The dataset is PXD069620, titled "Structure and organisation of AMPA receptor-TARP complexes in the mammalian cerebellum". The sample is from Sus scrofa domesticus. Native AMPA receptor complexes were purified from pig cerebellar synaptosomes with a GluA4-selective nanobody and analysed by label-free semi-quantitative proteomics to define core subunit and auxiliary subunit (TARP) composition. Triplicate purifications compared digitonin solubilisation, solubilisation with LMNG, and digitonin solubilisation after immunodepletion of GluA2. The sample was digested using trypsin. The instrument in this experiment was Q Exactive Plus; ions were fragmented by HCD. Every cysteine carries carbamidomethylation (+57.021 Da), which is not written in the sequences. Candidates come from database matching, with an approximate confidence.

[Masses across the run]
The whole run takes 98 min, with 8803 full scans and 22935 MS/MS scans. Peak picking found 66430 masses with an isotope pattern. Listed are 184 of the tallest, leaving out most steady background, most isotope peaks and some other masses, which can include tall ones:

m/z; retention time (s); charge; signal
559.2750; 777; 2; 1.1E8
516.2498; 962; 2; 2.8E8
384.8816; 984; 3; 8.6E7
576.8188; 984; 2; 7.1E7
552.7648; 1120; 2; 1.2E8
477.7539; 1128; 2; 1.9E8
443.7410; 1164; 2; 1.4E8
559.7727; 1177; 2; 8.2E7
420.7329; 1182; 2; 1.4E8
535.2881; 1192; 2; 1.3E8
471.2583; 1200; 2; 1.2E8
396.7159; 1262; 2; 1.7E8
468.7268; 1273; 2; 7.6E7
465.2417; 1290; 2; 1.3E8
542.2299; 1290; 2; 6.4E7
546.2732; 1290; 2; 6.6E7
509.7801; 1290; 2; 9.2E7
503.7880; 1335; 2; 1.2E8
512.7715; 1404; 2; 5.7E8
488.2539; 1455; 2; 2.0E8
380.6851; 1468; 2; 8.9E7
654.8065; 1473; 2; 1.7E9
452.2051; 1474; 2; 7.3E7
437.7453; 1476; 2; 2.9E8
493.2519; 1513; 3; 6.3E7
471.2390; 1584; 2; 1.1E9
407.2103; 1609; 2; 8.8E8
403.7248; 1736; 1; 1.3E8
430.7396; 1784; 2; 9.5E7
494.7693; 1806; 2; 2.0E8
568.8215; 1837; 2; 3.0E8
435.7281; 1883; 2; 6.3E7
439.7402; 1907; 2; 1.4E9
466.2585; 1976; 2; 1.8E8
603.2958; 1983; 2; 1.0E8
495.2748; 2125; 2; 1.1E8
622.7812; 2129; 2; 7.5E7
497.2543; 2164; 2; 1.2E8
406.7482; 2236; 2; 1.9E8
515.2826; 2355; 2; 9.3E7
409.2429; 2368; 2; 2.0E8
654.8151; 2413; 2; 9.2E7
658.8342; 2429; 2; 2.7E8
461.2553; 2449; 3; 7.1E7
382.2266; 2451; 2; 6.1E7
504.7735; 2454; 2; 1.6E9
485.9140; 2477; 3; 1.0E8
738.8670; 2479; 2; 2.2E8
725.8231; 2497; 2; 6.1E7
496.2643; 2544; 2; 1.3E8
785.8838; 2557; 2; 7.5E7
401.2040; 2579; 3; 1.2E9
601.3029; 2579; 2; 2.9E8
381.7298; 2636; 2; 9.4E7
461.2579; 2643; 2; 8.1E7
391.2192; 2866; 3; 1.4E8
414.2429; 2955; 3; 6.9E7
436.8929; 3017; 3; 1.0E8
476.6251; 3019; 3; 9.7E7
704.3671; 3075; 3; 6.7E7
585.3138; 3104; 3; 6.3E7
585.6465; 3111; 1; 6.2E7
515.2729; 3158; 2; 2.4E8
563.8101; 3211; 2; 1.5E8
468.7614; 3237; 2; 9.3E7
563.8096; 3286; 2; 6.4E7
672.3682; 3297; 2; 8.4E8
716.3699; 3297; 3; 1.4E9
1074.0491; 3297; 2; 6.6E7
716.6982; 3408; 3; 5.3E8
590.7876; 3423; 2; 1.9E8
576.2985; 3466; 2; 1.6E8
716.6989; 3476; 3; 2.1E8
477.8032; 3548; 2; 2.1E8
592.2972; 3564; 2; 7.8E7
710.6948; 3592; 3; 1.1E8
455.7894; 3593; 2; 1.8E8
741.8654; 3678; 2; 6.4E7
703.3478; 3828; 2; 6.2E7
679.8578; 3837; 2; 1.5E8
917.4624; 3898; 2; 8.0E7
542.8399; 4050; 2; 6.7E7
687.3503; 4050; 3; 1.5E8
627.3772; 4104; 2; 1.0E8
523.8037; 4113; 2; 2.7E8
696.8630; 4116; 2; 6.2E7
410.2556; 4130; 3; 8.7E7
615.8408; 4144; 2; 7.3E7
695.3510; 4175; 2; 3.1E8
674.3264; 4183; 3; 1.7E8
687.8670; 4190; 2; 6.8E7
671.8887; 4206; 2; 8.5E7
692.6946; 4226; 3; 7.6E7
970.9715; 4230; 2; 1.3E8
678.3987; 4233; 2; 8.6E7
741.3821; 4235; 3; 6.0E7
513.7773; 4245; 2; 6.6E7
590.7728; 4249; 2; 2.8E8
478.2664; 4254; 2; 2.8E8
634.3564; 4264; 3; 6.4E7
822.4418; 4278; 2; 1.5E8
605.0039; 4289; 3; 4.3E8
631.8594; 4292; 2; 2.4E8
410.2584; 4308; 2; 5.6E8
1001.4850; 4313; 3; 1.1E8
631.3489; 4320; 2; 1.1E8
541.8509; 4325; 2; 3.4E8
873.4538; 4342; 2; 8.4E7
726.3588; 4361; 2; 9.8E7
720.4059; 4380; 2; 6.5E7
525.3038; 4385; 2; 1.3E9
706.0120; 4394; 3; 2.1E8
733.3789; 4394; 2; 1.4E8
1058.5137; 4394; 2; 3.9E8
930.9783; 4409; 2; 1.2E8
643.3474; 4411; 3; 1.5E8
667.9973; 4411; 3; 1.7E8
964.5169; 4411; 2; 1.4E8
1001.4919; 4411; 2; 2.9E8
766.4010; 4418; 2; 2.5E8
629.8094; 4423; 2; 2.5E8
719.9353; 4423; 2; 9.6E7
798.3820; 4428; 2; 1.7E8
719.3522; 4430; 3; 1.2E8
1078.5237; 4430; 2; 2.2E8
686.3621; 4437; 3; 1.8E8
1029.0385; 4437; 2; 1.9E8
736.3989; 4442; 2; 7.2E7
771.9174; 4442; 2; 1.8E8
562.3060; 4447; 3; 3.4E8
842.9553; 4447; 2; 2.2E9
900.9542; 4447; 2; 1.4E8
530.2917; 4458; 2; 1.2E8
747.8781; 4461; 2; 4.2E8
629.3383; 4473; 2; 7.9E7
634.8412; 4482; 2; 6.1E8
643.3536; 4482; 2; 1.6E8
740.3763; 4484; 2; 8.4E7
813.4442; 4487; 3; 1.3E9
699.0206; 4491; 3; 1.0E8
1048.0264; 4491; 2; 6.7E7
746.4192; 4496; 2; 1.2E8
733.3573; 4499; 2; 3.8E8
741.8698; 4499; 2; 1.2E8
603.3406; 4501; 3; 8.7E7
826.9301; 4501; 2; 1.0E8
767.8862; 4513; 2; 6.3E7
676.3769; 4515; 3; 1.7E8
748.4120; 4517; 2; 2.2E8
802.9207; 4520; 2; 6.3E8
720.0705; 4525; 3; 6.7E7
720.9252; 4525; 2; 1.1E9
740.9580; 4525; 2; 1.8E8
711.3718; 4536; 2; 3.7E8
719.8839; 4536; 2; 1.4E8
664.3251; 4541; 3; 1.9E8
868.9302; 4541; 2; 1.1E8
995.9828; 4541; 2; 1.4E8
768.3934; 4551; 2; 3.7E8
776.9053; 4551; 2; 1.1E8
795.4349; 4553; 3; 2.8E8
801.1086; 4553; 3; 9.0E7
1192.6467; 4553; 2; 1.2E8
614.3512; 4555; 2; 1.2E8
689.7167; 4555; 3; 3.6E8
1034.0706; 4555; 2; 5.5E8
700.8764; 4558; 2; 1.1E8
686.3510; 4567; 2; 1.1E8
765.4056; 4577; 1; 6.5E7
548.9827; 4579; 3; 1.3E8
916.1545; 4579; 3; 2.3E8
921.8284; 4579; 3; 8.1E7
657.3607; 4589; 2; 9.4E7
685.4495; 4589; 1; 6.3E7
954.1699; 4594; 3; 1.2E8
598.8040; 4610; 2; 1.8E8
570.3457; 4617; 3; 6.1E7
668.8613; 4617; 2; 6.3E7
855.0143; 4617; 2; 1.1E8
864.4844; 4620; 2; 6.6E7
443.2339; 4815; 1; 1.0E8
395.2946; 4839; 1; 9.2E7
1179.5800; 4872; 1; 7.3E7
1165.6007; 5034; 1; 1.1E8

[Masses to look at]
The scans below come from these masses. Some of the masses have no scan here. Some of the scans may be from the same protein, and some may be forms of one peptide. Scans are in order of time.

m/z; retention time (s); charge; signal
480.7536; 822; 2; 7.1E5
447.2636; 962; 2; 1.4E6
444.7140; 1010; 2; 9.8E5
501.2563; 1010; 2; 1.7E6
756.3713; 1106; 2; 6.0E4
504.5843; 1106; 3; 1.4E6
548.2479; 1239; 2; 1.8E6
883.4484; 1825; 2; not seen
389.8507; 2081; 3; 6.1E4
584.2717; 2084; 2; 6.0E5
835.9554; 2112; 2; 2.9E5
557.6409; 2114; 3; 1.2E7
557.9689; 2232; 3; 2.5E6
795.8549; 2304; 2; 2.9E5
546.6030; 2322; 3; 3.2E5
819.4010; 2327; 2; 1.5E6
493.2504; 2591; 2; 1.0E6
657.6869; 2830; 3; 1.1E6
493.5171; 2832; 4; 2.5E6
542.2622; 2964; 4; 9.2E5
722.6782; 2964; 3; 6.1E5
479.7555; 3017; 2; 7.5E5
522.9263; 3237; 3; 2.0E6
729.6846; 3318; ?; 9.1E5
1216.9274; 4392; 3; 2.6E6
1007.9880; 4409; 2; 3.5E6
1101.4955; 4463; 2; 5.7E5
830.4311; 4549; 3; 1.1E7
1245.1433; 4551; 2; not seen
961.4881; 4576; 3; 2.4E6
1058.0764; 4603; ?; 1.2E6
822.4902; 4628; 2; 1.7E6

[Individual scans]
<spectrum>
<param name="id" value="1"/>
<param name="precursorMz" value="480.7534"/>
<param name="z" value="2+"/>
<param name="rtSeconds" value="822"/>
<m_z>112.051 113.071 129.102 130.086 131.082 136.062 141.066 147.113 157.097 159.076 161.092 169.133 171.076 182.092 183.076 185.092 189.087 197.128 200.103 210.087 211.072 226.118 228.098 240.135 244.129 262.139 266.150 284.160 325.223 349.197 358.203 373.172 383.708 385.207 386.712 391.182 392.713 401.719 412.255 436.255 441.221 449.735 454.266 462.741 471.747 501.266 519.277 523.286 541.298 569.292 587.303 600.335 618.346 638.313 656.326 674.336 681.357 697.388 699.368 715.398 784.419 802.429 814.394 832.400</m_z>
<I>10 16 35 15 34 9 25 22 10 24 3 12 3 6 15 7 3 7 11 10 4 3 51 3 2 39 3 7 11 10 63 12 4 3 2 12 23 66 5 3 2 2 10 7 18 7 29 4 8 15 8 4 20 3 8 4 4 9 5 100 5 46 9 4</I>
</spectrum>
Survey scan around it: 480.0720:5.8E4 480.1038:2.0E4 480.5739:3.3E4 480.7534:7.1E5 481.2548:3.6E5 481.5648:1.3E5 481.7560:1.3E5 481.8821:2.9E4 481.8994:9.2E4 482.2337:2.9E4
Matched peaks: y(1) +K (147.113) | y(2) +D (262.139) | y(3) +E (391.182) | y(4) +K (519.277) | y(5) +V (618.346) | y(6) +P (715.398) | y(6)^2 (358.203) | y(7) +S (802.429) | y(7)^2 (401.719) | b(2) +GT (159.076) | b(7) (699.368) | b(8) +D (814.394) | y(1)-H2O (129.102) | y(1)-NH3 (130.086) | y(2)-H2O (244.129) | y(3)-H2O (373.172) | y(4)-H2O (501.266) | y(5)-H2O (600.335) | y(6)-H2O (697.388) | y(6)-H2O^2 (349.197) | y(7)-H2O (784.419) | y(7)-H2O^2 (392.713) | b(2)-H2O (141.066) | b(3)-H2O (228.098) | b(7)-H2O (681.357) | a(2) (131.082) | prec-H2O^2 (471.747) | internal SP-CO (157.097) | internal TS-CO (161.092) | internal PV-CO (169.133) | internal TS-H2O (171.076) | internal SP (185.092) | internal TS (189.087) | internal PV (197.128) | internal SPV-H2O (266.150) | internal SPV (284.160) | internal PVK (325.223) | internal TSPV (385.207) | internal SPVK (412.255) | internal PVKE (454.266) | internal PVKED (569.292)
Likeliest peptide: GTSPVKEDK (prob. 0.99)
Protein: Inositol 1,4,5-trisphosphate receptor (ITPR1, A0A8D0Q4R5)

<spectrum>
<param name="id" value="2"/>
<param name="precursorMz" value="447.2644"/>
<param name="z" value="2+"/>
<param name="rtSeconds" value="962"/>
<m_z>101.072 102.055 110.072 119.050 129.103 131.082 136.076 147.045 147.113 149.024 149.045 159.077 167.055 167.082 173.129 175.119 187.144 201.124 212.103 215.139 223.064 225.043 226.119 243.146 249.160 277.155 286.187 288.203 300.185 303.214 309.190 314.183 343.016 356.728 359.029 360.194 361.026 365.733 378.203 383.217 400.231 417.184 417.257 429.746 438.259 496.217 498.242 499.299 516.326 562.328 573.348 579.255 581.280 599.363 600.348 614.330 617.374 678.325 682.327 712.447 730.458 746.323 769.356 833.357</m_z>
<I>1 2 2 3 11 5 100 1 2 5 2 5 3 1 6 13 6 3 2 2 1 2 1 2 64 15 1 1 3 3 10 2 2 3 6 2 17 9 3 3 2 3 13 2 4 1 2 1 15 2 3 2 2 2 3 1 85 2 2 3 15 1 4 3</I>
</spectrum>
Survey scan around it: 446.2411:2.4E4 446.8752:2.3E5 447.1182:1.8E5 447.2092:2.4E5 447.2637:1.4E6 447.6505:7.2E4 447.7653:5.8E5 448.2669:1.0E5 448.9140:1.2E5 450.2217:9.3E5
Matched peaks: y(1) +R (175.119) | y(2) +K (303.214) | y(3) +N (417.257) | y(4) +V (516.326) | y(5) +T (617.374) | y(5)^2 (309.190) | y(6) +L (730.458) | y(6)^2 (365.733) | b(2) +YL (277.155) | b(3) +T (378.203) | y(2)-NH3 (286.187) | y(3)-NH3 (400.231) | y(4)-NH3 (499.299) | y(5)-H2O (599.363) | y(5)-NH3 (600.348) | y(5)-H2O^2 (300.185) | y(6)-H2O (712.447) | y(6)-H2O^2 (356.728) | b(3)-H2O (360.194) | a(2) (249.160) | prec-H2O^2 (438.259) | internal TV-CO (173.129) | internal LT-CO (187.144) | internal TV (201.124) | internal LT (215.139) | internal NK (243.146) | immonium Y (136.076)
Likeliest peptide: YLTVNKR (prob. 0.99)
Protein: Inositol 1,4,5-trisphosphate receptor (ITPR1, A0A8D0Q4R5)
Further peaks fit a co-eluting peptide: YLASASTM[Oxidation]DHAR [z=3] - y(3) (383.217) | y(4) (498.242) | y(6) (746.323) | y(7) (833.357)

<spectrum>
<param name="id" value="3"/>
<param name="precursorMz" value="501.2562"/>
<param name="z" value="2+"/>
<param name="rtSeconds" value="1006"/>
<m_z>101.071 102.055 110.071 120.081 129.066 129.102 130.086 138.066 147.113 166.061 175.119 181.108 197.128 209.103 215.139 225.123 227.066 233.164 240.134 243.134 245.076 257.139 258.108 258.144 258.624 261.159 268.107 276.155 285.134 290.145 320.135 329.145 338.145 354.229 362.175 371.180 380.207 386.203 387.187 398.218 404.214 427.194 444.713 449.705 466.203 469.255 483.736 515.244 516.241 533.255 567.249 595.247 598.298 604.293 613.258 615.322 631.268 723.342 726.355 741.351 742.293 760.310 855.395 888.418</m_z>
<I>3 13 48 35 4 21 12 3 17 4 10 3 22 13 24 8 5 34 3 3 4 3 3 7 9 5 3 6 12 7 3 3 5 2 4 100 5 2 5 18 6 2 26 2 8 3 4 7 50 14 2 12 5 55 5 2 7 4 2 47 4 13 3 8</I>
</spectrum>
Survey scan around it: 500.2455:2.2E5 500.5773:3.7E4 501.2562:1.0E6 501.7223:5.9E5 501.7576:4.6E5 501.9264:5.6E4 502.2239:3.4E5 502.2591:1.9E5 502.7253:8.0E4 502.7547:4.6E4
Matched peaks: y(1) +K (147.113) | y(2) +E (276.155) | y(3) +Q (404.214) | y(4) +E (533.255) | y(5) +A (604.293) | y(6) +H (741.351) | y(6)^2 (371.180) | y(7) +F (888.418) | y(7)^2 (444.713) | b(2) +LF (261.159) | b(3) +H (398.218) | b(4) +A (469.255) | b(5) +E (598.298) | b(6) +Q (726.355) | b(7) +E (855.395) | y(1)-H2O (129.102) | y(1)-NH3 (130.086) | y(2)-H2O (258.144) | y(3)-H2O (386.203) | y(3)-NH3 (387.187) | y(4)-H2O (515.244) | y(6)-H2O (723.342) | y(6)-H2O^2 (362.175) | b(3)-H2O (380.207) | a(2) (233.164) | internal HA-CO (181.108) | internal HA (209.103) | internal FH-CO (257.139) | internal EQ (258.108) | internal FH (285.134) | internal HAE-H2O (320.135) | internal AEQ (329.145) | internal HAE (338.145) | internal HAEQ (466.203) | immonium Q (101.071) | immonium E (102.055) | immonium H (110.071) | immonium F (120.081)
Likeliest peptide: LFHAEQEK (prob. 0.99)
Protein: Inositol 1,4,5-trisphosphate receptor (ITPR1, A0A8D0Q4R5)

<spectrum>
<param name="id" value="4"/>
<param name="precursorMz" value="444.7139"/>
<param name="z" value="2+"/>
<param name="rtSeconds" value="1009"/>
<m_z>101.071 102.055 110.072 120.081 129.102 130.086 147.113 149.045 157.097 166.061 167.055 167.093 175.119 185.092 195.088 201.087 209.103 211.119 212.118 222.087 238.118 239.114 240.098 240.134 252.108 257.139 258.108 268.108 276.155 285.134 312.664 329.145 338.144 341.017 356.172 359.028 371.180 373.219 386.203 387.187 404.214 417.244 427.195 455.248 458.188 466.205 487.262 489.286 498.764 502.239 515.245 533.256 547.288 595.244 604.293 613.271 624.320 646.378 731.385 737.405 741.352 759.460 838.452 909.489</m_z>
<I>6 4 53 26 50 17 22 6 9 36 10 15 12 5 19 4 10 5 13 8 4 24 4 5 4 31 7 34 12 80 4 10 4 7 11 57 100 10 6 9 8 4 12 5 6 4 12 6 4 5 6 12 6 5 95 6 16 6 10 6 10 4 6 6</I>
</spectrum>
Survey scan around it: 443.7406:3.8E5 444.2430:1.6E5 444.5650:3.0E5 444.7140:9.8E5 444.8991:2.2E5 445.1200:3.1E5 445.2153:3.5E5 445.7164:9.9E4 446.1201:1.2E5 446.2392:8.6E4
Compared with scan 3, this peptide measures about 113.08 Da lighter. The two peak together, so the shorter may have broken off the longer in the ion source. The peaks in common include that scan's y(1), y(2), y(3), y(4), y(5), y(6) and y(6)^2. Moved by the same mass: that scan's b(3) to 285.134 (b(2) here), b(4) to 356.172 (b(3) here), b(6) to 613.271 (b(5) here).
Matched peaks: y(1) +K (147.113) | y(2) +E (276.155) | y(3) +Q (404.214) | y(4) +E (533.256) | y(5) +A (604.293) | y(6) +H (741.352) | y(6)^2 (371.180) | b(2) +FH (285.134) | b(3) +A (356.172) | b(5) +EQ (613.271) | y(1)-H2O (129.102) | y(1)-NH3 (130.086) | y(3)-H2O (386.203) | y(3)-NH3 (387.187) | y(4)-H2O (515.245) | a(2) (257.139) | internal AE (201.087) | internal HA (209.103) | internal EQ-H2O (240.098) | internal EQ (258.108) | internal AEQ (329.145) | internal HAE (338.144) | internal AEQE (458.188) | internal HAEQ (466.205) | immonium Q (101.071) | immonium E (102.055) | immonium H (110.072) | immonium F (120.081)
Likeliest peptide: FHAEQEK (prob. 0.99)
Protein: Inositol 1,4,5-trisphosphate receptor (ITPR1, A0A8D0Q4R5)

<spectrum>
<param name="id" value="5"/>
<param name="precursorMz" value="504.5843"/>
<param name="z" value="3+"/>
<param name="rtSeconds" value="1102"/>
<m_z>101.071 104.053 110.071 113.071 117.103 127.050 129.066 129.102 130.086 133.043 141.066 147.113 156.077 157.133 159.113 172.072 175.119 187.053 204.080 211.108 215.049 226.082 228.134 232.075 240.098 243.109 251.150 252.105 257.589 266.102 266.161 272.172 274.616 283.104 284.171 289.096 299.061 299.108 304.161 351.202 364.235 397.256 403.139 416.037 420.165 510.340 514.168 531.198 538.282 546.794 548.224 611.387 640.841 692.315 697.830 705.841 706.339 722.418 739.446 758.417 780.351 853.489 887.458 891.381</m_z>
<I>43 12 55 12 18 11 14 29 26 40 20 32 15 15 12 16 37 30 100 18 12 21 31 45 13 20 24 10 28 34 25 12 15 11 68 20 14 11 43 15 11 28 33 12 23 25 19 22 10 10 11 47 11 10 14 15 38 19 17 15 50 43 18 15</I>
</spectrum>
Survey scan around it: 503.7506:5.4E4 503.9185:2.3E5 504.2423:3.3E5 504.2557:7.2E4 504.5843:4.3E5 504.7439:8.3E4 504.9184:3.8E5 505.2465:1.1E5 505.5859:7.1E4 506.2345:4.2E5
Matched peaks: y(1) +K (147.113) | y(2) +H (284.171) | y(3) +L (397.256) | y(4) +L (510.340) | y(5) +T (611.387) | y(6) +Q (739.446) | y(7) +N (853.489) | y(11)^2 (640.841) | b(2) +CA (232.075) | b(3) +G (289.096) | b(4) +N (403.139) | b(5) +Q (531.198) | y(1)-H2O (129.102) | y(1)-NH3 (130.086) | y(2)-H2O (266.161) | y(6)-NH3 (722.418) | y(9)-NH3^2 (546.794) | b(5)-NH3 (514.168) | a(1) (133.043) | a(2) (204.080) | internal AG (129.066) | internal GN (172.072) | internal NQ (243.109) | internal LH (251.150) | internal LLH (364.235) | immonium Q (101.071) | immonium H (110.071)
Likeliest peptide: CAGNQQNQTLLHK (prob. 0.99)
Protein: a variant or close relative of Inositol 1,4,5-trisphosphate receptor (ITPR1, A0A8D0Q4R5)

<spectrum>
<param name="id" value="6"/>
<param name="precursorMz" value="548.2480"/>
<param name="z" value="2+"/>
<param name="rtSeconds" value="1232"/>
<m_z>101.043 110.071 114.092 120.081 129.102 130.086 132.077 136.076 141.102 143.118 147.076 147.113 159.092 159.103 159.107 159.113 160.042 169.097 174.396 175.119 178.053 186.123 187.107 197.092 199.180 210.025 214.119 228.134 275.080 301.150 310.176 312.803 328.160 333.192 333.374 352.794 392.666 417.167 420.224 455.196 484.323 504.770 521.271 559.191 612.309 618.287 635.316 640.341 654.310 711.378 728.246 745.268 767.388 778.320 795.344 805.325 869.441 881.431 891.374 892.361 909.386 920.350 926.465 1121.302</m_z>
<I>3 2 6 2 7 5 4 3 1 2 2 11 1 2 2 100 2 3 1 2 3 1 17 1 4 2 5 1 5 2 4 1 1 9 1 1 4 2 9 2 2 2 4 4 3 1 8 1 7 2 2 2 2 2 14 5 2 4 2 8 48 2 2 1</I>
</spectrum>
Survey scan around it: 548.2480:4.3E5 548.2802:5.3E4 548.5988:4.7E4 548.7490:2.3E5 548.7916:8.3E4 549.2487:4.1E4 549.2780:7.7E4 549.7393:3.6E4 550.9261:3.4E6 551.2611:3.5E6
Matched peaks: y(1) +K (147.113) | y(2) +W (333.192) | y(3) +S (420.224) | y(4) +T (521.271) | y(5) +N (635.316) | y(6) +C (795.344) | y(7) +N (909.386) | y(7)^2 (455.196) | b(2) +SV (187.107) | b(3) +N (301.150) | y(1)-H2O (129.102) | y(1)-NH3 (130.086) | y(5)-NH3 (618.287) | y(6)-NH3 (778.320) | y(7)-H2O (891.374) | y(7)-NH3 (892.361) | b(2)-H2O (169.097) | a(2) (159.113) | internal VN-CO (186.123) | internal VN (214.119) | internal NC (275.080) | immonium W (159.092)
Likeliest peptide: SVNCNTSWK (prob. 0.99)
Protein: Inositol 1,4,5-trisphosphate receptor (ITPR1, A0A8D0Q4R5)

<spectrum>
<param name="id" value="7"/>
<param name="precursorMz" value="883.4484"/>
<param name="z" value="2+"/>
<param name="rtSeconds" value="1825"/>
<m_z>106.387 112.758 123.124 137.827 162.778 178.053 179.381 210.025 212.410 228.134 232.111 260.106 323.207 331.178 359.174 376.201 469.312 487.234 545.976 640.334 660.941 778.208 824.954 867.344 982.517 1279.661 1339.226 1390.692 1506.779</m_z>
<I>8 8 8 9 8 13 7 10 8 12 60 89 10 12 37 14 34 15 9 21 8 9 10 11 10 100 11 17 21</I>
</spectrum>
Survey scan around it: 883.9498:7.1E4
Matched peaks: y(4) (469.312) | y(12) (1279.661) | y(12)^2 (640.334) | y(14) +VQ (1506.779) | b(2) +CV (260.106) | b(3) +V (359.174) | b(4) +Q (487.234) | y(13)-NH3 (1390.692) | a(2) (232.111) | a(3) (331.178) | internal VQ (228.134) | internal PPK (323.207)
Likeliest peptide: CVVQPEAGDLNNPPKK (prob. 0.90)
Protein: Inositol 1,4,5-trisphosphate receptor (ITPR1, A0A8D0Q4R5)

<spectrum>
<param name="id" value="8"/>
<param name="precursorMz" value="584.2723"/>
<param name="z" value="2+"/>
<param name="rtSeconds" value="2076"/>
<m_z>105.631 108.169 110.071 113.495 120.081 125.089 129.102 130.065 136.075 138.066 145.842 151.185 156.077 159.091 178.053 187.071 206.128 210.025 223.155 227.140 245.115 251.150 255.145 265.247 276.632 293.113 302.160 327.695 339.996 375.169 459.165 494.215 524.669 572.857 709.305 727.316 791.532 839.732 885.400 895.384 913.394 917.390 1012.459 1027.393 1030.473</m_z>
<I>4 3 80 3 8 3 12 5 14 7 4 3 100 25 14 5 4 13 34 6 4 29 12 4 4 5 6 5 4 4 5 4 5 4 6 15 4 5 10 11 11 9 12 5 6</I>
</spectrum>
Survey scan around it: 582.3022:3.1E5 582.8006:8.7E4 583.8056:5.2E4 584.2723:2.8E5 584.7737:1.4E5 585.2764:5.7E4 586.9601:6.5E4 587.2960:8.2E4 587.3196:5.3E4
Matched peaks: y(1) +H (156.077) | y(2) +V (255.145) | y(7) (917.390) | y(8) +L (1030.473) | b(2) +HL (251.150) | b(6) (727.316) | b(7) +W (913.394) | b(8) +V (1012.459) | y(1)-H2O (138.066) | b(4)-H2O (494.215) | b(6)-H2O (709.305) | b(7)-H2O (895.384) | a(2) (223.155) | a(7) (885.400) | internal LCT (375.169) | immonium H (110.071) | immonium W (159.091)
Likeliest peptide: HLCTNTWVH (prob. 0.99)
Protein: Inositol 1,4,5-trisphosphate receptor (ITPR1, A0A8D0Q4R5)

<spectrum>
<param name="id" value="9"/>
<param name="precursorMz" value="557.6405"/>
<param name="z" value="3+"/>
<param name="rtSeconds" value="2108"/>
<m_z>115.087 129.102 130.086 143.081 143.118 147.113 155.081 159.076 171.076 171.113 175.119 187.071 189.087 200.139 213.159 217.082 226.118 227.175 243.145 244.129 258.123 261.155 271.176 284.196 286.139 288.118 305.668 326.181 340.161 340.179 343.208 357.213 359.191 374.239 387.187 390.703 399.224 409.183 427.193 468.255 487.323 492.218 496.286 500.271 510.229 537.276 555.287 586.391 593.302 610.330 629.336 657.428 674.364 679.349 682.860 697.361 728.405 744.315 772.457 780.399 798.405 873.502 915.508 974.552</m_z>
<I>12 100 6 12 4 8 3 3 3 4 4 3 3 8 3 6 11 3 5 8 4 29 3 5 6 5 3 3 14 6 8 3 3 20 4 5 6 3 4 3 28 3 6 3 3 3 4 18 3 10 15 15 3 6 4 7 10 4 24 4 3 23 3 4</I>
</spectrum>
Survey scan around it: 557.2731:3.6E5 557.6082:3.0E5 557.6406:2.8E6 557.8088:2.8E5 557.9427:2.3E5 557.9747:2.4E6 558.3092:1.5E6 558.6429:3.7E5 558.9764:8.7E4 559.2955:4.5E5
Matched peaks: y(1) +K (147.113) | y(2) +N (261.155) | y(3) +L (374.239) | y(4) +L (487.323) | y(5) +V (586.391) | y(6) +A (657.428) | y(7) +D (772.457) | y(8) +T (873.502) | y(9) +T (974.552) | b(2) +AA (143.081) | b(3) +K (271.176) | b(6) +PGA (496.286) | b(7) +N (610.330) | b(7)^2 (305.668) | b(8) +S (697.361) | b(9) +T (798.405) | y(1)-H2O (129.102) | y(1)-NH3 (130.086) | y(2)-H2O (243.145) | y(2)-NH3 (244.129) | y(3)-NH3 (357.213) | b(7)-NH3 (593.302) | b(8)-H2O (679.349) | b(8)-H2O^2 (340.179) | b(9)-H2O (780.399) | b(9)-H2O^2 (390.703) | a(2) (115.087) | internal AV-CO (143.118) | internal PG (155.081) | internal DA-CO (159.076) | internal ST-H2O (171.076) | internal AV (171.113) | internal DA (187.071) | internal ST (189.087) | internal AK (200.139) | internal VL (213.159) | internal TD (217.082) | internal PGA (226.118) | internal LL (227.175) | internal AVL (284.196) | internal DAV (286.139) | internal TDA (288.118) | internal PGAN (340.161) | internal TDAV (387.187) | internal DAVL (399.224) | internal PGANS (427.193)
Likeliest peptide: AAKPGANSTTDAVLLNK (prob. 0.99)
Protein: Inositol 1,4,5-trisphosphate receptor (ITPR1, A0A8D0Q4R5)

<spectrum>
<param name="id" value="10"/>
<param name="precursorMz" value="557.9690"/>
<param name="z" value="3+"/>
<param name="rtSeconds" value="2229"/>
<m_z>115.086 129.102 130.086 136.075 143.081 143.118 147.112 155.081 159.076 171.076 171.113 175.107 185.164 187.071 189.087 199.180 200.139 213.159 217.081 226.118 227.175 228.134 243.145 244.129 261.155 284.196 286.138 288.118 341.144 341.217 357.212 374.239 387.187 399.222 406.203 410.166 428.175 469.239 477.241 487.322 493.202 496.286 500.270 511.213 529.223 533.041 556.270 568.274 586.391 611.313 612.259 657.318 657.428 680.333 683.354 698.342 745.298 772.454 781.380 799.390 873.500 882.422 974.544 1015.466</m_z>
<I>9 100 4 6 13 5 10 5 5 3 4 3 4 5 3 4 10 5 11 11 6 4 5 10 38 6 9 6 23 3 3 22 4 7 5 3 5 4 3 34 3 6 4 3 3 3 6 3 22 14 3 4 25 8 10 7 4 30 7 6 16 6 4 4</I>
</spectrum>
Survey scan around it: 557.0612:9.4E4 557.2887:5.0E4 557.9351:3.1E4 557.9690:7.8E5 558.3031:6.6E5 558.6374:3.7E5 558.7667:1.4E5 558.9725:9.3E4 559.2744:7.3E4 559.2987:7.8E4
Relative to scan 9, this peptide measures about 0.99 Da heavier. Recurring here: scan 9's y(2), y(3), y(4), y(5), y(6), y(7), y(8) and y(9). Moved by the same mass: scan 9's b(7) to 611.313, b(8) to 698.342, b(9) to 799.390.
Matched peaks: y(1) +K (147.112) | y(2) +N (261.155) | y(3) +L (374.239) | y(4) +L (487.322) | y(5) +V (586.391) | y(6) +A (657.428) | y(7) +D (772.454) | y(8) +T (873.500) | y(9) +T (974.544) | b(2) +AA (143.081) | b(6) (496.286) | b(7) +N[Deamidated] (611.313) | b(8) +S (698.342) | b(9) +T (799.390) | b(11) +TD (1015.466) | y(1)-H2O (129.102) | y(1)-NH3 (130.086) | y(2)-H2O (243.145) | y(2)-NH3 (244.129) | y(3)-NH3 (357.212) | b(8)-H2O (680.333) | b(9)-H2O (781.380) | b(10)-H2O (882.422) | a(2) (115.086) | internal AV-CO (143.118) | internal PG (155.081) | internal AN[Deamidated]-CO (159.076) | internal ST-H2O (171.076) | internal AV (171.113) | internal VL-CO (185.164) | internal AN[Deamidated] (187.071) | internal ST (189.087) | internal LL-CO (199.180) | internal AK (200.139) | internal VL (213.159) | internal TD (217.081) | internal PGA (226.118) | internal LL (227.175) | internal LN (228.134) | internal AVL (284.196) | internal DAV (286.138) | internal TDA (288.118) | internal PGAN[Deamidated] (341.144) | internal LLN (341.217) | internal TDAV (387.187) | internal DAVL (399.222) | internal PGAN[Deamidated]S (428.175) | internal PGAN[Deamidated]ST (529.223)
Likeliest peptide: AAKPGAN[Deamidated]STTDAVLLNK (prob. 0.99)
Protein: Inositol 1,4,5-trisphosphate receptor (ITPR1, A0A8D0Q4R5)

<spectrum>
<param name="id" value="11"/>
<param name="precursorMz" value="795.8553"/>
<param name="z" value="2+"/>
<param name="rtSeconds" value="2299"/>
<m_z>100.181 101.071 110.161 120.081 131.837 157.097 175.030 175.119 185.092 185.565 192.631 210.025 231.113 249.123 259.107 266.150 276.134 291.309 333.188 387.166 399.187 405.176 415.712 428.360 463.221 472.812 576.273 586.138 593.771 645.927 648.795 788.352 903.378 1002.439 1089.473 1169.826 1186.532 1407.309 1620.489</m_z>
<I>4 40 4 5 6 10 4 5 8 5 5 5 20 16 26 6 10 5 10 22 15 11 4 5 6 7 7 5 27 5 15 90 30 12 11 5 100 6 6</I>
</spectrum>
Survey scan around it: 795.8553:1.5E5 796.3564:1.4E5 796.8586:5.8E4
Matched peaks: y(1) +R (175.119) | y(3) +AS (333.188) | y(5) +QD (576.273) | y(7) +PD (788.352) | y(8) +D (903.378) | y(9) +V (1002.439) | y(10) +S (1089.473) | y(11) +P (1186.532) | y(11)^2 (593.771) | b(3) +EFQ (405.176) | y(12)-H2O^2 (648.795) | b(2)-H2O (259.107) | b(3)-H2O (387.166) | a(2) (249.123) | internal PS-CO (157.097) | internal PS (185.092) | internal FQ (276.134) | internal PSVD (399.187) | immonium Q (101.071) | immonium F (120.081)
Likeliest peptide: EFQPSVDPDQDASR (prob. 0.99)
Protein: Inositol 1,4,5-trisphosphate receptor (ITPR1, A0A8D0Q4R5)

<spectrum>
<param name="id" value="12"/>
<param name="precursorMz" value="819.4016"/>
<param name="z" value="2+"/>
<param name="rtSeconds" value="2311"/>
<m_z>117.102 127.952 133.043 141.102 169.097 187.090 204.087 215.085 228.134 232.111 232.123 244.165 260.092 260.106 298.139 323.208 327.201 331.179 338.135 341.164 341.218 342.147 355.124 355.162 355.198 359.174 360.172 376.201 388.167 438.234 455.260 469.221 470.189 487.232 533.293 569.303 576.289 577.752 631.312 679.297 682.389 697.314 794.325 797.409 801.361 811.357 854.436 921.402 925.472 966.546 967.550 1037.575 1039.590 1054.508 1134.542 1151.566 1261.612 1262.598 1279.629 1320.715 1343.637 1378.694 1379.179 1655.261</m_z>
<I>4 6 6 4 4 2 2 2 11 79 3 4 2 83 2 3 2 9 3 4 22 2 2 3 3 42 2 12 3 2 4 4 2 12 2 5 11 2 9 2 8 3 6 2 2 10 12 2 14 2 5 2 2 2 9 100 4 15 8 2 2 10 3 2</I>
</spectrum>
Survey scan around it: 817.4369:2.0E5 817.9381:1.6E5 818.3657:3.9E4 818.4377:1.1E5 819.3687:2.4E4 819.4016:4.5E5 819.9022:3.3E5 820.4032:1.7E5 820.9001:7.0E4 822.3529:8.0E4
Relative to scan 7, this peptide measures about 128.09 Da lighter. The peaks in common include that scan's b(2), b(3) and b(4). Moved by the same mass, divided by the ion's charge: scan 7's y(4) to 341.218 (y(3) here), y(12) to 1151.566 (y(11) here), y(12)^2 to 576.289 (y(11)^2 here), y(14) to 1378.694 (y(13) here).
Matched peaks: y(2) +PK (244.165) | y(3) +P (341.218) | y(4) +N (455.260) | y(5) +N (569.303) | y(6) +L (682.389) | y(7) +D (797.409) | y(8) +G (854.436) | y(9) +A (925.472) | y(10) +E (1054.508) | y(11) +P (1151.566) | y(11)^2 (576.289) | y(12) +Q (1279.629) | y(13) +V (1378.694) | b(2) +CV (260.106) | b(3) +V (359.174) | b(4) +Q (487.232) | y(3)-H2O (323.208) | y(4)-NH3 (438.234) | y(11)-NH3 (1134.542) | y(12)-H2O (1261.612) | y(12)-NH3 (1262.598) | y(12)-H2O^2 (631.312) | b(3)-H2O (341.164) | b(4)-H2O (469.221) | a(1) (133.043) | a(2) (232.111) | a(3) (331.179) | internal VQ (228.134) | internal PEA (298.139) | internal VVQ (327.201) | internal QPE (355.162) | internal PEAGD (470.189)
Likeliest peptide: CVVQPEAGDLNNPPK (prob. 0.99)
Protein: Inositol 1,4,5-trisphosphate receptor (ITPR1, A0A8D0Q4R5)

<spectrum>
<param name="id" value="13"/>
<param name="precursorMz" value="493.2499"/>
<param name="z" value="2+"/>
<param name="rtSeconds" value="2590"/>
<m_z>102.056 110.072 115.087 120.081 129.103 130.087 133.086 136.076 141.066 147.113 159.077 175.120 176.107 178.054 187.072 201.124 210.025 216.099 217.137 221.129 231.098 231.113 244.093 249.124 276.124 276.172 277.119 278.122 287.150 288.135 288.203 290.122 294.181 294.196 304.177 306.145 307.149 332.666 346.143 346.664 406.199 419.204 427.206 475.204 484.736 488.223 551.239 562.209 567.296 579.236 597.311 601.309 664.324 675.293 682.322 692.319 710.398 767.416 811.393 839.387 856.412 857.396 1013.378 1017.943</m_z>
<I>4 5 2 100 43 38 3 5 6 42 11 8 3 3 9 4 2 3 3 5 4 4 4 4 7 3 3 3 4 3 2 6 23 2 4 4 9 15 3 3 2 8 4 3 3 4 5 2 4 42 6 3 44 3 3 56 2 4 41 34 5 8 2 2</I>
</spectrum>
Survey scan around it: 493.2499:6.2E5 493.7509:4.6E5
Matched peaks: y(1) +K (147.113) | y(2) +F (294.181) | y(4) +CL (567.296) | y(5) +D (682.322) | b(2) +FR (304.177) | b(3) +D (419.204) | b(4) +C (579.236) | b(4)^2 (290.122) | b(5) +L (692.319) | b(5)^2 (346.664) | b(6) +F (839.387) | y(1)-H2O (129.103) | y(1)-NH3 (130.087) | y(2)-H2O (276.172) | b(2)-NH3 (287.150) | b(4)-NH3 (562.209) | b(5)-NH3 (675.293) | a(4) (551.239) | a(5) (664.324) | a(6) (811.393) | prec-NH3^2 (484.736) | immonium F (120.081)
Likeliest peptide: FRDCLFK (prob. 0.95)
Protein: Inositol 1,4,5-trisphosphate receptor (ITPR1, A0A8D0Q4R5)

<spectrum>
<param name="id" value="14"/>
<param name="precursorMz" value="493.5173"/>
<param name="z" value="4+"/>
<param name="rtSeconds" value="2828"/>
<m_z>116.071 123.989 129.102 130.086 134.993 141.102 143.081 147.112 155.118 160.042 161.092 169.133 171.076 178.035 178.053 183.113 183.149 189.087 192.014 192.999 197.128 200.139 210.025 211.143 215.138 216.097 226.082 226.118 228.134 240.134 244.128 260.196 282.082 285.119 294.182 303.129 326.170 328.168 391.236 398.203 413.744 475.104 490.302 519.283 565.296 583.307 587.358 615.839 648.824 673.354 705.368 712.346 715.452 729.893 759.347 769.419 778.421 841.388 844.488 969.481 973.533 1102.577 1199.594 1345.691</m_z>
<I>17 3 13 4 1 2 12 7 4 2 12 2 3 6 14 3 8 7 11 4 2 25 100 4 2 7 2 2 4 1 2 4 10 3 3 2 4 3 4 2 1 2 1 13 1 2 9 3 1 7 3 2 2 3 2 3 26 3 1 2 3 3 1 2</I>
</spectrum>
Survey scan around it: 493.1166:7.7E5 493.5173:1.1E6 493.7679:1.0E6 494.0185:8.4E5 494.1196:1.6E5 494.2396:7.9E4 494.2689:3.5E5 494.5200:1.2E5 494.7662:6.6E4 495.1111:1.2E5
Matched peaks: y(1) +K (147.112) | y(2) +L (260.196) | y(3) +M (391.236) | y(4) +V (490.302) | y(5) +P (587.358) | y(5)^2 (294.182) | y(6) +K (715.452) | y(7) +E (844.488) | y(8) +E (973.533) | y(9) +E (1102.577) | y(10)^2 +K (615.839) | y(11) +D (1345.691) | y(11)^2 (673.354) | y(12)^2 +I (729.893) | y(13)^2 +P (778.421) | y(13)^3 (519.283) | b(2) +ST (189.087) | b(3) +N (303.129) | y(1)-H2O (129.102) | y(1)-NH3 (130.086) | y(7)-H2O^2 (413.744) | y(13)-H2O^2 (769.419) | b(2)-H2O (171.076) | b(3)-H2O (285.119) | b(4)-H2O (398.203) | a(2) (161.092) | internal PID (326.170) | internal PVM (328.168) | internal PIDKE (583.307) | internal PIDKEE (712.346)
Likeliest peptide: STNIPIDKEEEKPVMLK (prob. 0.99)
Protein: Inositol 1,4,5-trisphosphate receptor (ITPR1, A0A8D0Q4R5)

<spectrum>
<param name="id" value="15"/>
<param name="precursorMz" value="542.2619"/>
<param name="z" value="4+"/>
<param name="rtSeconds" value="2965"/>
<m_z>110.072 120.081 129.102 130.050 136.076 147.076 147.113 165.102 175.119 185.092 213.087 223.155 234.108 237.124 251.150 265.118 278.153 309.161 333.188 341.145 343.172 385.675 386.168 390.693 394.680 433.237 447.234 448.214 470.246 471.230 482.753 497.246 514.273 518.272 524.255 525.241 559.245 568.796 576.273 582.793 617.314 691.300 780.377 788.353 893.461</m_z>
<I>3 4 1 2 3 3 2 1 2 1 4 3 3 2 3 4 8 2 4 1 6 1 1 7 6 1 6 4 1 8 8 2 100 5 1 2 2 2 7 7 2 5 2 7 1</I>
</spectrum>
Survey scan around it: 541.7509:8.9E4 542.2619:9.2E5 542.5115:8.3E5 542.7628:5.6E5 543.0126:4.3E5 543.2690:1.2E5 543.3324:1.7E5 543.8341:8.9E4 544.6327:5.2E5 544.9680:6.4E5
Matched peaks: y(1) +R (175.119) | y(3) +AS (333.188) | y(4) +D (448.214) | y(5) +Q (576.273) | y(6) +D (691.300) | y(7) +P (788.353) | y(7)^2 (394.680) | b(2) +HL (251.150) | b(6) (617.314) | b(6)^2 (309.161) | b(7) +Y (780.377) | b(7)^2 (390.693) | b(8) +L (893.461) | b(8)^2 (447.234) | b(9)^2 +A (482.753) | b(10)^2 +A (518.272) | b(11)^2 +E (582.793) | y(5)-NH3 (559.245) | y(7)-H2O^2 (385.675) | y(7)-NH3^2 (386.168) | a(2) (223.155) | internal PDQ (341.145) | immonium H (110.072) | immonium Y (136.076)
Likeliest peptide: HLATGHYLAAEVDPDQDASR (prob. 0.99)
Protein: a variant or close relative of Inositol 1,4,5-trisphosphate receptor (ITPR1, A0A8D0Q4R5)

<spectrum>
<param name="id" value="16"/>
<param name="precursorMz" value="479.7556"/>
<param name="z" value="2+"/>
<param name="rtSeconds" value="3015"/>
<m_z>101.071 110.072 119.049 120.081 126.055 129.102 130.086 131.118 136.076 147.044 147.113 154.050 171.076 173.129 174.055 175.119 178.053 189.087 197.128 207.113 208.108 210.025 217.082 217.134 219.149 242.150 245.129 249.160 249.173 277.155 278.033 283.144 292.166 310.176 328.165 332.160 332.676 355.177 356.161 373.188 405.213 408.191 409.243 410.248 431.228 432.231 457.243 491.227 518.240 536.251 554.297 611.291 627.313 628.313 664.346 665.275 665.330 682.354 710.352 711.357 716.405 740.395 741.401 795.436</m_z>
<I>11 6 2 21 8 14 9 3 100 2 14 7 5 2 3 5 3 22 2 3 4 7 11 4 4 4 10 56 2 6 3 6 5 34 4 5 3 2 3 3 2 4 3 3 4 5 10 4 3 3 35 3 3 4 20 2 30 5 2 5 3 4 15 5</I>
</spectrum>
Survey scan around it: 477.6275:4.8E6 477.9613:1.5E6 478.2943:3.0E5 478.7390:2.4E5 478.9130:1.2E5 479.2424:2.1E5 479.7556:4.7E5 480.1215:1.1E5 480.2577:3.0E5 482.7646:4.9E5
Matched peaks: y(1) +K (147.113) | y(2) +Y (310.176) | y(3) +F (457.243) | y(4) +P (554.297) | y(5) +Q (682.354) | y(6) +I (795.436) | b(2) +YI (277.155) | b(3) +Q (405.213) | y(1)-H2O (129.102) | y(1)-NH3 (130.086) | y(2)-H2O (292.166) | y(5)-NH3 (665.330) | a(2) (249.160) | internal PF-CO (217.134) | internal IQ (242.150) | internal PF (245.129) | internal QPF (373.188) | internal PFY (408.191) | internal QPFY (536.251) | immonium Q (101.071) | immonium F (120.081) | immonium Y (136.076)
Likeliest peptide: YIQPFYK (prob. 0.99)
Protein: Inositol 1,4,5-trisphosphate receptor (ITPR1, A0A8D0Q4R5)

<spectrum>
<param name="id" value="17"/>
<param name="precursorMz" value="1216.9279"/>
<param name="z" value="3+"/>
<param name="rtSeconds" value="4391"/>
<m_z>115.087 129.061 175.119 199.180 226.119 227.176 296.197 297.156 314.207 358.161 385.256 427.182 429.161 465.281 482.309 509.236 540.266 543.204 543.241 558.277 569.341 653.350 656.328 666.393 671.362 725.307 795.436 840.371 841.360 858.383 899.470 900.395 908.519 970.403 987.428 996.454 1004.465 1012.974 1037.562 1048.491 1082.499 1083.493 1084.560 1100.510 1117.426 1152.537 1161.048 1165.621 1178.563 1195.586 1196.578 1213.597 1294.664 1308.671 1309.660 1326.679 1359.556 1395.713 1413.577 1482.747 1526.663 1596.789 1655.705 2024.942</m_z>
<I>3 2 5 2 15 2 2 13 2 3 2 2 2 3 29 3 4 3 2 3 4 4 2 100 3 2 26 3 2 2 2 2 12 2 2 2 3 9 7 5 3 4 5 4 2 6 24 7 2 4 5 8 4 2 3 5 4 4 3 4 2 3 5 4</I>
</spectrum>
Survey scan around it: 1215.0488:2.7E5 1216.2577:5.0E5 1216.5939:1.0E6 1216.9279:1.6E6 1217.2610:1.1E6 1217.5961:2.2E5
Matched peaks: y(1) +R (175.119) | y(3) +PL (385.256) | y(4) +P (482.309) | y(5) +S (569.341) | y(6) +P (666.393) | y(7) +E (795.436) | y(8) +L (908.519) | y(9) +E (1037.562) | y(10) +Q (1165.621) | y(11) +E (1294.664) | y(12) +T (1395.713) | y(13) +S (1482.747) | y(14) +N (1596.789) | y(18) (2024.942) | y(18)^2 (1012.974) | y(19)^2 +A (1048.491) | y(21)^2 +PQ (1161.048) | y(32)^3 (1178.563) | b(2) +LI (227.176) | b(3) +S (314.207) | b(6) +IDE (671.362) | b(8) +LD (899.470) | b(10) +NA (1084.560) | b(11) +E (1213.597) | b(12) +L (1326.679) | y(4)-NH3 (465.281) | y(18)-NH3^2 (1004.465) | y(21)-NH3^2 (1152.537) | b(3)-H2O (296.197) | b(6)-H2O (653.350) | b(11)-H2O (1195.586) | b(11)-NH3 (1196.578) | b(12)-H2O (1308.671) | b(12)-NH3 (1309.660) | a(2) (199.180) | internal PQ (226.119) | internal PQA (297.156) | internal IDE (358.161) | internal PDSE (429.161) | internal PQAPD (509.236) | internal PDSEN (543.204)
Likeliest peptide: LISIDELDNAELPQAPDSENSTEQELEPSPPLR picked at isotope +2 (prob. 0.99)
Protein: a variant or close relative of Inositol 1,4,5-trisphosphate receptor (ITPR1, A0A8D0Q4R5)

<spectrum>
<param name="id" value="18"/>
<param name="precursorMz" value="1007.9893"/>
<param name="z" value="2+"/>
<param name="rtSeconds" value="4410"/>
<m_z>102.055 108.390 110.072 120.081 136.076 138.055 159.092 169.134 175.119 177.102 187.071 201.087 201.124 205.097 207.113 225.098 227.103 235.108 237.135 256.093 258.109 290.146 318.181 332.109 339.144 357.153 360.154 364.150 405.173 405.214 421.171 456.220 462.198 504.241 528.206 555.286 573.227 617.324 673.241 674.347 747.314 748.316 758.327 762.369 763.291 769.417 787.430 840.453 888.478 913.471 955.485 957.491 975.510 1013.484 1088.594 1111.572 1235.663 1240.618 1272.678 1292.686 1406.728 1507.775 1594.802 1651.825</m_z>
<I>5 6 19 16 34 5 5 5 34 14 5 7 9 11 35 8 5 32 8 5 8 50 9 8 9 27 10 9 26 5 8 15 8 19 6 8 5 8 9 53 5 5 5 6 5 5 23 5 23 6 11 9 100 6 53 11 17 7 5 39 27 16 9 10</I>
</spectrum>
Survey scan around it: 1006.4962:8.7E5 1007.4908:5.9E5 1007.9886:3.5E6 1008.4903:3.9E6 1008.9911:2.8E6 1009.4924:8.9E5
Matched peaks: y(1) +R (175.119) | y(2) +D (290.146) | y(3) +D (405.173) | y(4) +V (504.241) | y(5) +L (617.324) | y(6) +G (674.347) | y(7) +L (787.430) | y(8) +T (888.478) | y(9) +S (975.510) | y(10) +I (1088.594) | y(11) +F (1235.663) | y(12) +G (1292.686) | y(13) +N (1406.728) | y(14) +T (1507.775) | y(15) +S (1594.802) | y(16) +G (1651.825) | b(2) +YA (235.108) | b(3) +E (364.150) | b(4) +G (421.171) | y(7)-H2O (769.417) | y(9)-H2O (957.491) | b(8)-NH3 (763.291) | a(2) (207.113) | internal GF-CO (177.102) | internal EG (187.071) | internal AE (201.087) | internal IS (201.124) | internal GF (205.097) | internal AEG (258.109) | internal GFI (318.181) | internal GSTN (360.154) | internal GFIS (405.214) | immonium E (102.055) | immonium F (120.081) | immonium Y (136.076)
Likeliest peptide: YAEGSTNGFISTLGLVDDR (prob. 0.99)
Protein: Inositol 1,4,5-trisphosphate receptor (ITPR1, A0A8D0Q4R5)

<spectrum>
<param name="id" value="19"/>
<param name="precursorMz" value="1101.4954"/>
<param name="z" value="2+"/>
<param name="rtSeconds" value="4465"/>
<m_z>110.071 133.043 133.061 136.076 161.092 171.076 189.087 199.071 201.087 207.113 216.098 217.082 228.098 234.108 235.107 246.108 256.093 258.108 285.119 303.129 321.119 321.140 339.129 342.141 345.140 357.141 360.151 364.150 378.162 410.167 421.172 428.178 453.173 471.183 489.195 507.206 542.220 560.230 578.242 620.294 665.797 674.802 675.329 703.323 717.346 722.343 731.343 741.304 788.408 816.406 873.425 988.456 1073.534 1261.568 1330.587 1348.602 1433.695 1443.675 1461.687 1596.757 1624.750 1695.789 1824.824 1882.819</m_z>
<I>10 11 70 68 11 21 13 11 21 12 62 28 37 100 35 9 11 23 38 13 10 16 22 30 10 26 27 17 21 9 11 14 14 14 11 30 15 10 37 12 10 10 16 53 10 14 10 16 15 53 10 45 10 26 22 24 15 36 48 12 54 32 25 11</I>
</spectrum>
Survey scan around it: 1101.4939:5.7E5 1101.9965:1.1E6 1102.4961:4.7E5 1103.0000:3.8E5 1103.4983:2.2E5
Matched peaks: y(1) +N (133.061) | y(2) +T (234.108) | y(3) +S (321.140) | y(4) +G (378.162) | y(5) +E (507.206) | y(6) +A (578.242) | y(7) +Y (741.304) | b(6) (703.323) | b(7) +I (816.406) | b(8) +G (873.425) | b(9) +D (988.456) | b(11) +IC (1261.568) | b(12) +S (1348.602) | b(12)^2 (674.802) | b(13) +L (1461.687) | b(13)^2 (731.343) | b(14) +Y (1624.750) | b(15) +A (1695.789) | b(16) +E (1824.824) | y(2)-H2O (216.098) | y(2)-NH3 (217.082) | y(3)-H2O (303.129) | y(4)-H2O (360.151) | y(5)-H2O (489.195) | y(6)-H2O (560.230) | b(12)-H2O (1330.587) | b(12)-H2O^2 (665.797) | b(13)-H2O (1443.675) | b(13)-H2O^2 (722.343) | a(6) (675.329) | a(7) (788.408) | a(13) (1433.695) | a(14) (1596.757) | internal ST-CO (161.092) | internal ST-H2O (171.076) | internal ST (189.087) | internal AE (201.087) | internal SF-CO (207.113) | internal GST-H2O (228.098) | internal SF (235.107) | internal GST (246.108) | internal AEG (258.108) | internal AEGS (345.140) | internal YAE (364.150) | internal YAEG (421.172) | immonium H (110.071) | immonium C(cam) (133.043) | immonium Y (136.076)
Likeliest peptide: MSSFLHIGDICSLYAEGSTN (prob. 0.99)
Protein: Inositol 1,4,5-trisphosphate receptor (ITPR1, A0A8D0Q4R5)

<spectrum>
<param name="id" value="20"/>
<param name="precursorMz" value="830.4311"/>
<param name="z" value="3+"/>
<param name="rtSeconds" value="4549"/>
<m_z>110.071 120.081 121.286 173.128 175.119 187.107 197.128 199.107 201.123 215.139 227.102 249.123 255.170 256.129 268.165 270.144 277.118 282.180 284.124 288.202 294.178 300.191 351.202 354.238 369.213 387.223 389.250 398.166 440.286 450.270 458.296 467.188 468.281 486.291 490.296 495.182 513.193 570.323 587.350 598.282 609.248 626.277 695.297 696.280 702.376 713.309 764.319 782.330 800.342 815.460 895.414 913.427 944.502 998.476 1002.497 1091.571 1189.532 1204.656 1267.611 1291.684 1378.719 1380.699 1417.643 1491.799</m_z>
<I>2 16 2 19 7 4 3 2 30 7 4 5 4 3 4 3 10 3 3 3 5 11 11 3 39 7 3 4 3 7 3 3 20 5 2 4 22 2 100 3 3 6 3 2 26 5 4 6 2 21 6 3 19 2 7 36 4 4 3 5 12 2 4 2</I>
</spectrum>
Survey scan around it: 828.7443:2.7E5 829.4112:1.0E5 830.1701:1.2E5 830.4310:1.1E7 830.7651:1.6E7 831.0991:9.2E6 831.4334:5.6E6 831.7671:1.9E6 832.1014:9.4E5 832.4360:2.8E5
Matched peaks: y(1) +R (175.119) | y(2) +L (288.202) | y(3) +T (389.250) | y(4) +T (490.296) | y(5) +P (587.350) | y(5)^2 (294.178) | y(6) +D (702.376) | y(7) +L (815.460) | y(8) +E (944.502) | y(9) +F (1091.571) | y(10) +I (1204.656) | y(11) +S (1291.684) | y(12) +S (1378.719) | y(13) +I (1491.799) | y(18)^2 (1002.497) | b(2) +SL (201.123) | b(3) +V (300.191) | b(4) +S (387.223) | b(5) +V (486.291) | b(10) (998.476) | y(5)-NH3 (570.323) | b(3)-H2O (282.180) | b(4)-H2O (369.213) | b(5)-H2O (468.281) | b(13)-H2O (1267.611) | b(14)-H2O (1380.699) | a(2) (173.128) | a(5) (458.296) | internal VS (187.107) | internal VP (197.128) | internal PT (199.107) | internal TL (215.139) | internal PE (227.102) | internal FE-CO (249.123) | internal FE (277.118) | internal PEG (284.124) | internal PEGN (398.166) | internal PEGND (513.193) | internal PEGNDI (626.277) | immonium F (120.081)
Likeliest peptide: SLVSVPEGNDISSIFELDPTTLR (prob. 0.99)
Protein: Inositol 1,4,5-trisphosphate receptor (ITPR1, A0A8D0Q4R5)

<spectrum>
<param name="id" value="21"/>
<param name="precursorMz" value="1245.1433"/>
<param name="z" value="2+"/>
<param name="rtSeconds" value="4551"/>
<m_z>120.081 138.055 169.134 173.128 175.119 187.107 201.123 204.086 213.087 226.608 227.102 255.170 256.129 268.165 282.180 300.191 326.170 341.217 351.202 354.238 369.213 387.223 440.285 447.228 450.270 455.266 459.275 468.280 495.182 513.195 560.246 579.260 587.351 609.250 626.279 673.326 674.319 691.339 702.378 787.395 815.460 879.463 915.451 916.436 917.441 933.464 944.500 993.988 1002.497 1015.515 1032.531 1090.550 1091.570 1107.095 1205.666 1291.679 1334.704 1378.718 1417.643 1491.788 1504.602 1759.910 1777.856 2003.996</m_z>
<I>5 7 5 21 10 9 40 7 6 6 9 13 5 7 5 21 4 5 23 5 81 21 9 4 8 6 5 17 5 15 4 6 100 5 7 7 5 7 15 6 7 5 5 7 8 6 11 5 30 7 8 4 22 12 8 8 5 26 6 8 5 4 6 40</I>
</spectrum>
The same neutral mass as scan 20, at another charge and at about the same time. The peaks in common include scan 20's y(5), y(6), y(7), y(8), y(9), y(11), y(12) and y(18)^2.
Matched peaks: y(1) +R (175.119) | y(5) (587.351) | y(6) +D (702.378) | y(7) +L (815.460) | y(8) +E (944.500) | y(9) +F (1091.570) | y(11) +SI (1291.679) | y(12) +S (1378.718) | y(18) (2003.996) | y(18)^2 (1002.497) | b(2) +SL (201.123) | b(3) +V (300.191) | b(4) +S (387.223) | y(18)-NH3^2 (993.988) | b(3)-H2O (282.180) | b(4)-H2O (369.213) | b(5)-H2O (468.280) | a(2) (173.128) | internal VS (187.107) | internal DP (213.087) | internal PE (227.102) | internal VPE (326.170) | internal PEGND (513.195) | internal PEGNDI (626.279) | immonium F (120.081)
Likeliest peptide: SLVSVPEGNDISSIFELDPTTLR (prob. 0.99)
Protein: Inositol 1,4,5-trisphosphate receptor (ITPR1, A0A8D0Q4R5)

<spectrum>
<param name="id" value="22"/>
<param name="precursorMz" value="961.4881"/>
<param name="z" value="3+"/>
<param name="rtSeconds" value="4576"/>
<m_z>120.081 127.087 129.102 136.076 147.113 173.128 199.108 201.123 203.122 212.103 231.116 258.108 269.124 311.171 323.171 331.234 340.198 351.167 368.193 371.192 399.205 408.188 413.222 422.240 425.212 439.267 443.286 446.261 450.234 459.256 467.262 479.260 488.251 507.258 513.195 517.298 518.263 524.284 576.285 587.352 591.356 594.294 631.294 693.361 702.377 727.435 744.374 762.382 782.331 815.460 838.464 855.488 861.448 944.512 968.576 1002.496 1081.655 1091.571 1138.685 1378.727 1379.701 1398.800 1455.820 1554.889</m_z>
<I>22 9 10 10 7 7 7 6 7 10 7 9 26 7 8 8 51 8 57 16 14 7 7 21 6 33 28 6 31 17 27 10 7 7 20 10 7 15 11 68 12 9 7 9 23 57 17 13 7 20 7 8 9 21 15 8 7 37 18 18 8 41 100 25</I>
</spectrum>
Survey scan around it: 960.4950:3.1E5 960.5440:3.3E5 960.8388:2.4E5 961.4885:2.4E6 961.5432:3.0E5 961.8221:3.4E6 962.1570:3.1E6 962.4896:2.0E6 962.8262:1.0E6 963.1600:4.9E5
Relative to scan 21, this peptide measures about 393.17 Da heavier. The peaks in common include that scan's y(5), y(6), y(7), y(8), y(9), y(12) and y(18)^2. Shifted by that mass: that scan's b(2) to 594.294 (b(5) here), b(3) to 693.361 (b(6) here).
Matched peaks: y(5) (587.352) | y(6) +D (702.377) | y(7) +L (815.460) | y(8) +E (944.512) | y(9) +F (1091.571) | y(12) +SSI (1378.727) | y(18)^2 (1002.496) | b(2) +MV (231.116) | b(5) +YSL (594.294) | b(6) +V (693.361) | b(5)-H2O (576.285) | b(7)-H2O (762.382) | b(8)-H2O (861.448) | a(2) (203.122) | internal PEGND (513.195) | immonium F (120.081) | immonium Y (136.076)
Likeliest peptide: MVYSLVSVPEGNDISSIFELDPTTLR (prob. 0.90)
Protein: Inositol 1,4,5-trisphosphate receptor (ITPR1, A0A8D0Q4R5)

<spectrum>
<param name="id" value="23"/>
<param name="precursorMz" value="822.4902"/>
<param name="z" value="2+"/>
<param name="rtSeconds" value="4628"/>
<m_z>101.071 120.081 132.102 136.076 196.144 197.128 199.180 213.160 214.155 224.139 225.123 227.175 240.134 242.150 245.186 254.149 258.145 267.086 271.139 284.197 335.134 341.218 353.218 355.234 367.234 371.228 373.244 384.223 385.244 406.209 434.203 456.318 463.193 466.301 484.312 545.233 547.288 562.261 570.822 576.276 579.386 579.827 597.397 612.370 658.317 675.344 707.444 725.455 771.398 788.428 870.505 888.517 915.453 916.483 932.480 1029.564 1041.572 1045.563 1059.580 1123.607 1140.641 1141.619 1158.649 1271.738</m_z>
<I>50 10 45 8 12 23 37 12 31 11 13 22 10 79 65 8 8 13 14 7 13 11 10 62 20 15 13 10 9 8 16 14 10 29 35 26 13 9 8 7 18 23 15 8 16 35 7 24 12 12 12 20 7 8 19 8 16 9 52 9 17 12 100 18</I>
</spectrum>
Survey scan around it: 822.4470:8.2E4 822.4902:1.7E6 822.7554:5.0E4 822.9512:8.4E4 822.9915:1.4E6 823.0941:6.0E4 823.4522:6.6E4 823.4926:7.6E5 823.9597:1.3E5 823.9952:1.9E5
Matched peaks: y(1) +L (132.102) | y(2) +L (245.186) | y(3) +Q (373.244) | b(2) +LL (227.175) | b(3) +G (284.197) | b(4) +T (385.244) | b(5) +V (484.312) | b(6) +I (597.397) | b(7) +Q (725.455) | b(8) +Y (888.517) | b(10) +GN (1059.580) | b(11) +V (1158.649) | b(12) +I (1271.738) | y(3)-H2O (355.234) | b(4)-H2O (367.234) | b(5)-H2O (466.301) | b(6)-H2O (579.386) | b(7)-H2O (707.444) | b(8)-H2O (870.505) | b(10)-H2O (1041.572) | b(11)-H2O (1140.641) | b(11)-NH3 (1141.619) | a(2) (199.180) | a(5) (456.318) | internal VI (213.160) | internal IQ-CO (214.155) | internal GTV-H2O (240.134) | internal IQ (242.150) | internal GTV (258.145) | internal GNV (271.139) | internal YGN (335.134) | internal VIQ (341.218) | internal LGTV (371.228) | internal GNVI (384.223) | internal YGNV (434.203) | internal QYGN (463.193) | immonium Q (101.071) | immonium Y (136.076)
Likeliest peptide: LLGTVIQYGNVIQLL (prob. 0.99)
Protein: Inositol 1,4,5-trisphosphate receptor (ITPR1, A0A8D0Q4R5)

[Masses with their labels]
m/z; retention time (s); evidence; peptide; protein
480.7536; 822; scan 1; GTSPVKEDK; ITPR1
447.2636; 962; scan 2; YLTVNKR; ITPR1
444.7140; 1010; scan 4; FHAEQEK; ITPR1
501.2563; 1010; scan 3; LFHAEQEK; ITPR1
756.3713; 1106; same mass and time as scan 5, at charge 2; CAGNQQNQTLLHK; a variant or close relative of ITPR1
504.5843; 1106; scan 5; CAGNQQNQTLLHK; a variant or close relative of ITPR1
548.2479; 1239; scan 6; SVNCNTSWK; ITPR1
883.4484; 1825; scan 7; CVVQPEAGDLNNPPKK; ITPR1
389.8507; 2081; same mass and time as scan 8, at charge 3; HLCTNTWVH; ITPR1
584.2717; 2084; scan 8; HLCTNTWVH; ITPR1
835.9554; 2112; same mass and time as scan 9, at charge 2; AAKPGANSTTDAVLLNK; ITPR1
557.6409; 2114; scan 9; AAKPGANSTTDAVLLNK; ITPR1
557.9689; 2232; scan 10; AAKPGAN[Deamidated]STTDAVLLNK; ITPR1
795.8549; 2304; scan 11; EFQPSVDPDQDASR; ITPR1
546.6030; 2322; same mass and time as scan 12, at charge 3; CVVQPEAGDLNNPPK; ITPR1
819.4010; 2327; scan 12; CVVQPEAGDLNNPPK; ITPR1
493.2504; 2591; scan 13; FRDCLFK; ITPR1
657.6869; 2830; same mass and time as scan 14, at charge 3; STNIPIDKEEEKPVMLK; ITPR1
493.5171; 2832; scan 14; STNIPIDKEEEKPVMLK; ITPR1
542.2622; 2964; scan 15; HLATGHYLAAEVDPDQDASR; a variant or close relative of ITPR1
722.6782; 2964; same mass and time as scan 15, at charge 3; HLATGHYLAAEVDPDQDASR; a variant or close relative of ITPR1
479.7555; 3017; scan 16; YIQPFYK; ITPR1
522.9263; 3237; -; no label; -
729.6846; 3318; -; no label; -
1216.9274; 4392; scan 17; LISIDELDNAELPQAPDSENSTEQELEPSPPLR picked at isotope +2; a variant or close relative of ITPR1
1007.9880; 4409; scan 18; YAEGSTNGFISTLGLVDDR; ITPR1
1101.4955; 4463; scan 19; MSSFLHIGDICSLYAEGSTN; ITPR1
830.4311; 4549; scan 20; SLVSVPEGNDISSIFELDPTTLR; ITPR1
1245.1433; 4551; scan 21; SLVSVPEGNDISSIFELDPTTLR; ITPR1
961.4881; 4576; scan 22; MVYSLVSVPEGNDISSIFELDPTTLR; ITPR1
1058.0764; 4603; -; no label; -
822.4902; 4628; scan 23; LLGTVIQYGNVIQLL; ITPR1

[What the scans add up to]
- Scans 1, 2, 3, 4, 5, 6, 7, 8, 9, 10, 11, 12, 13, 14, 15, 16, 17, 18, 19, 20, 21, 22 and 23: 21 peptides of Inositol 1,4,5-trisphosphate receptor (ITPR1, A0A8D0Q4R5) or of its close relatives.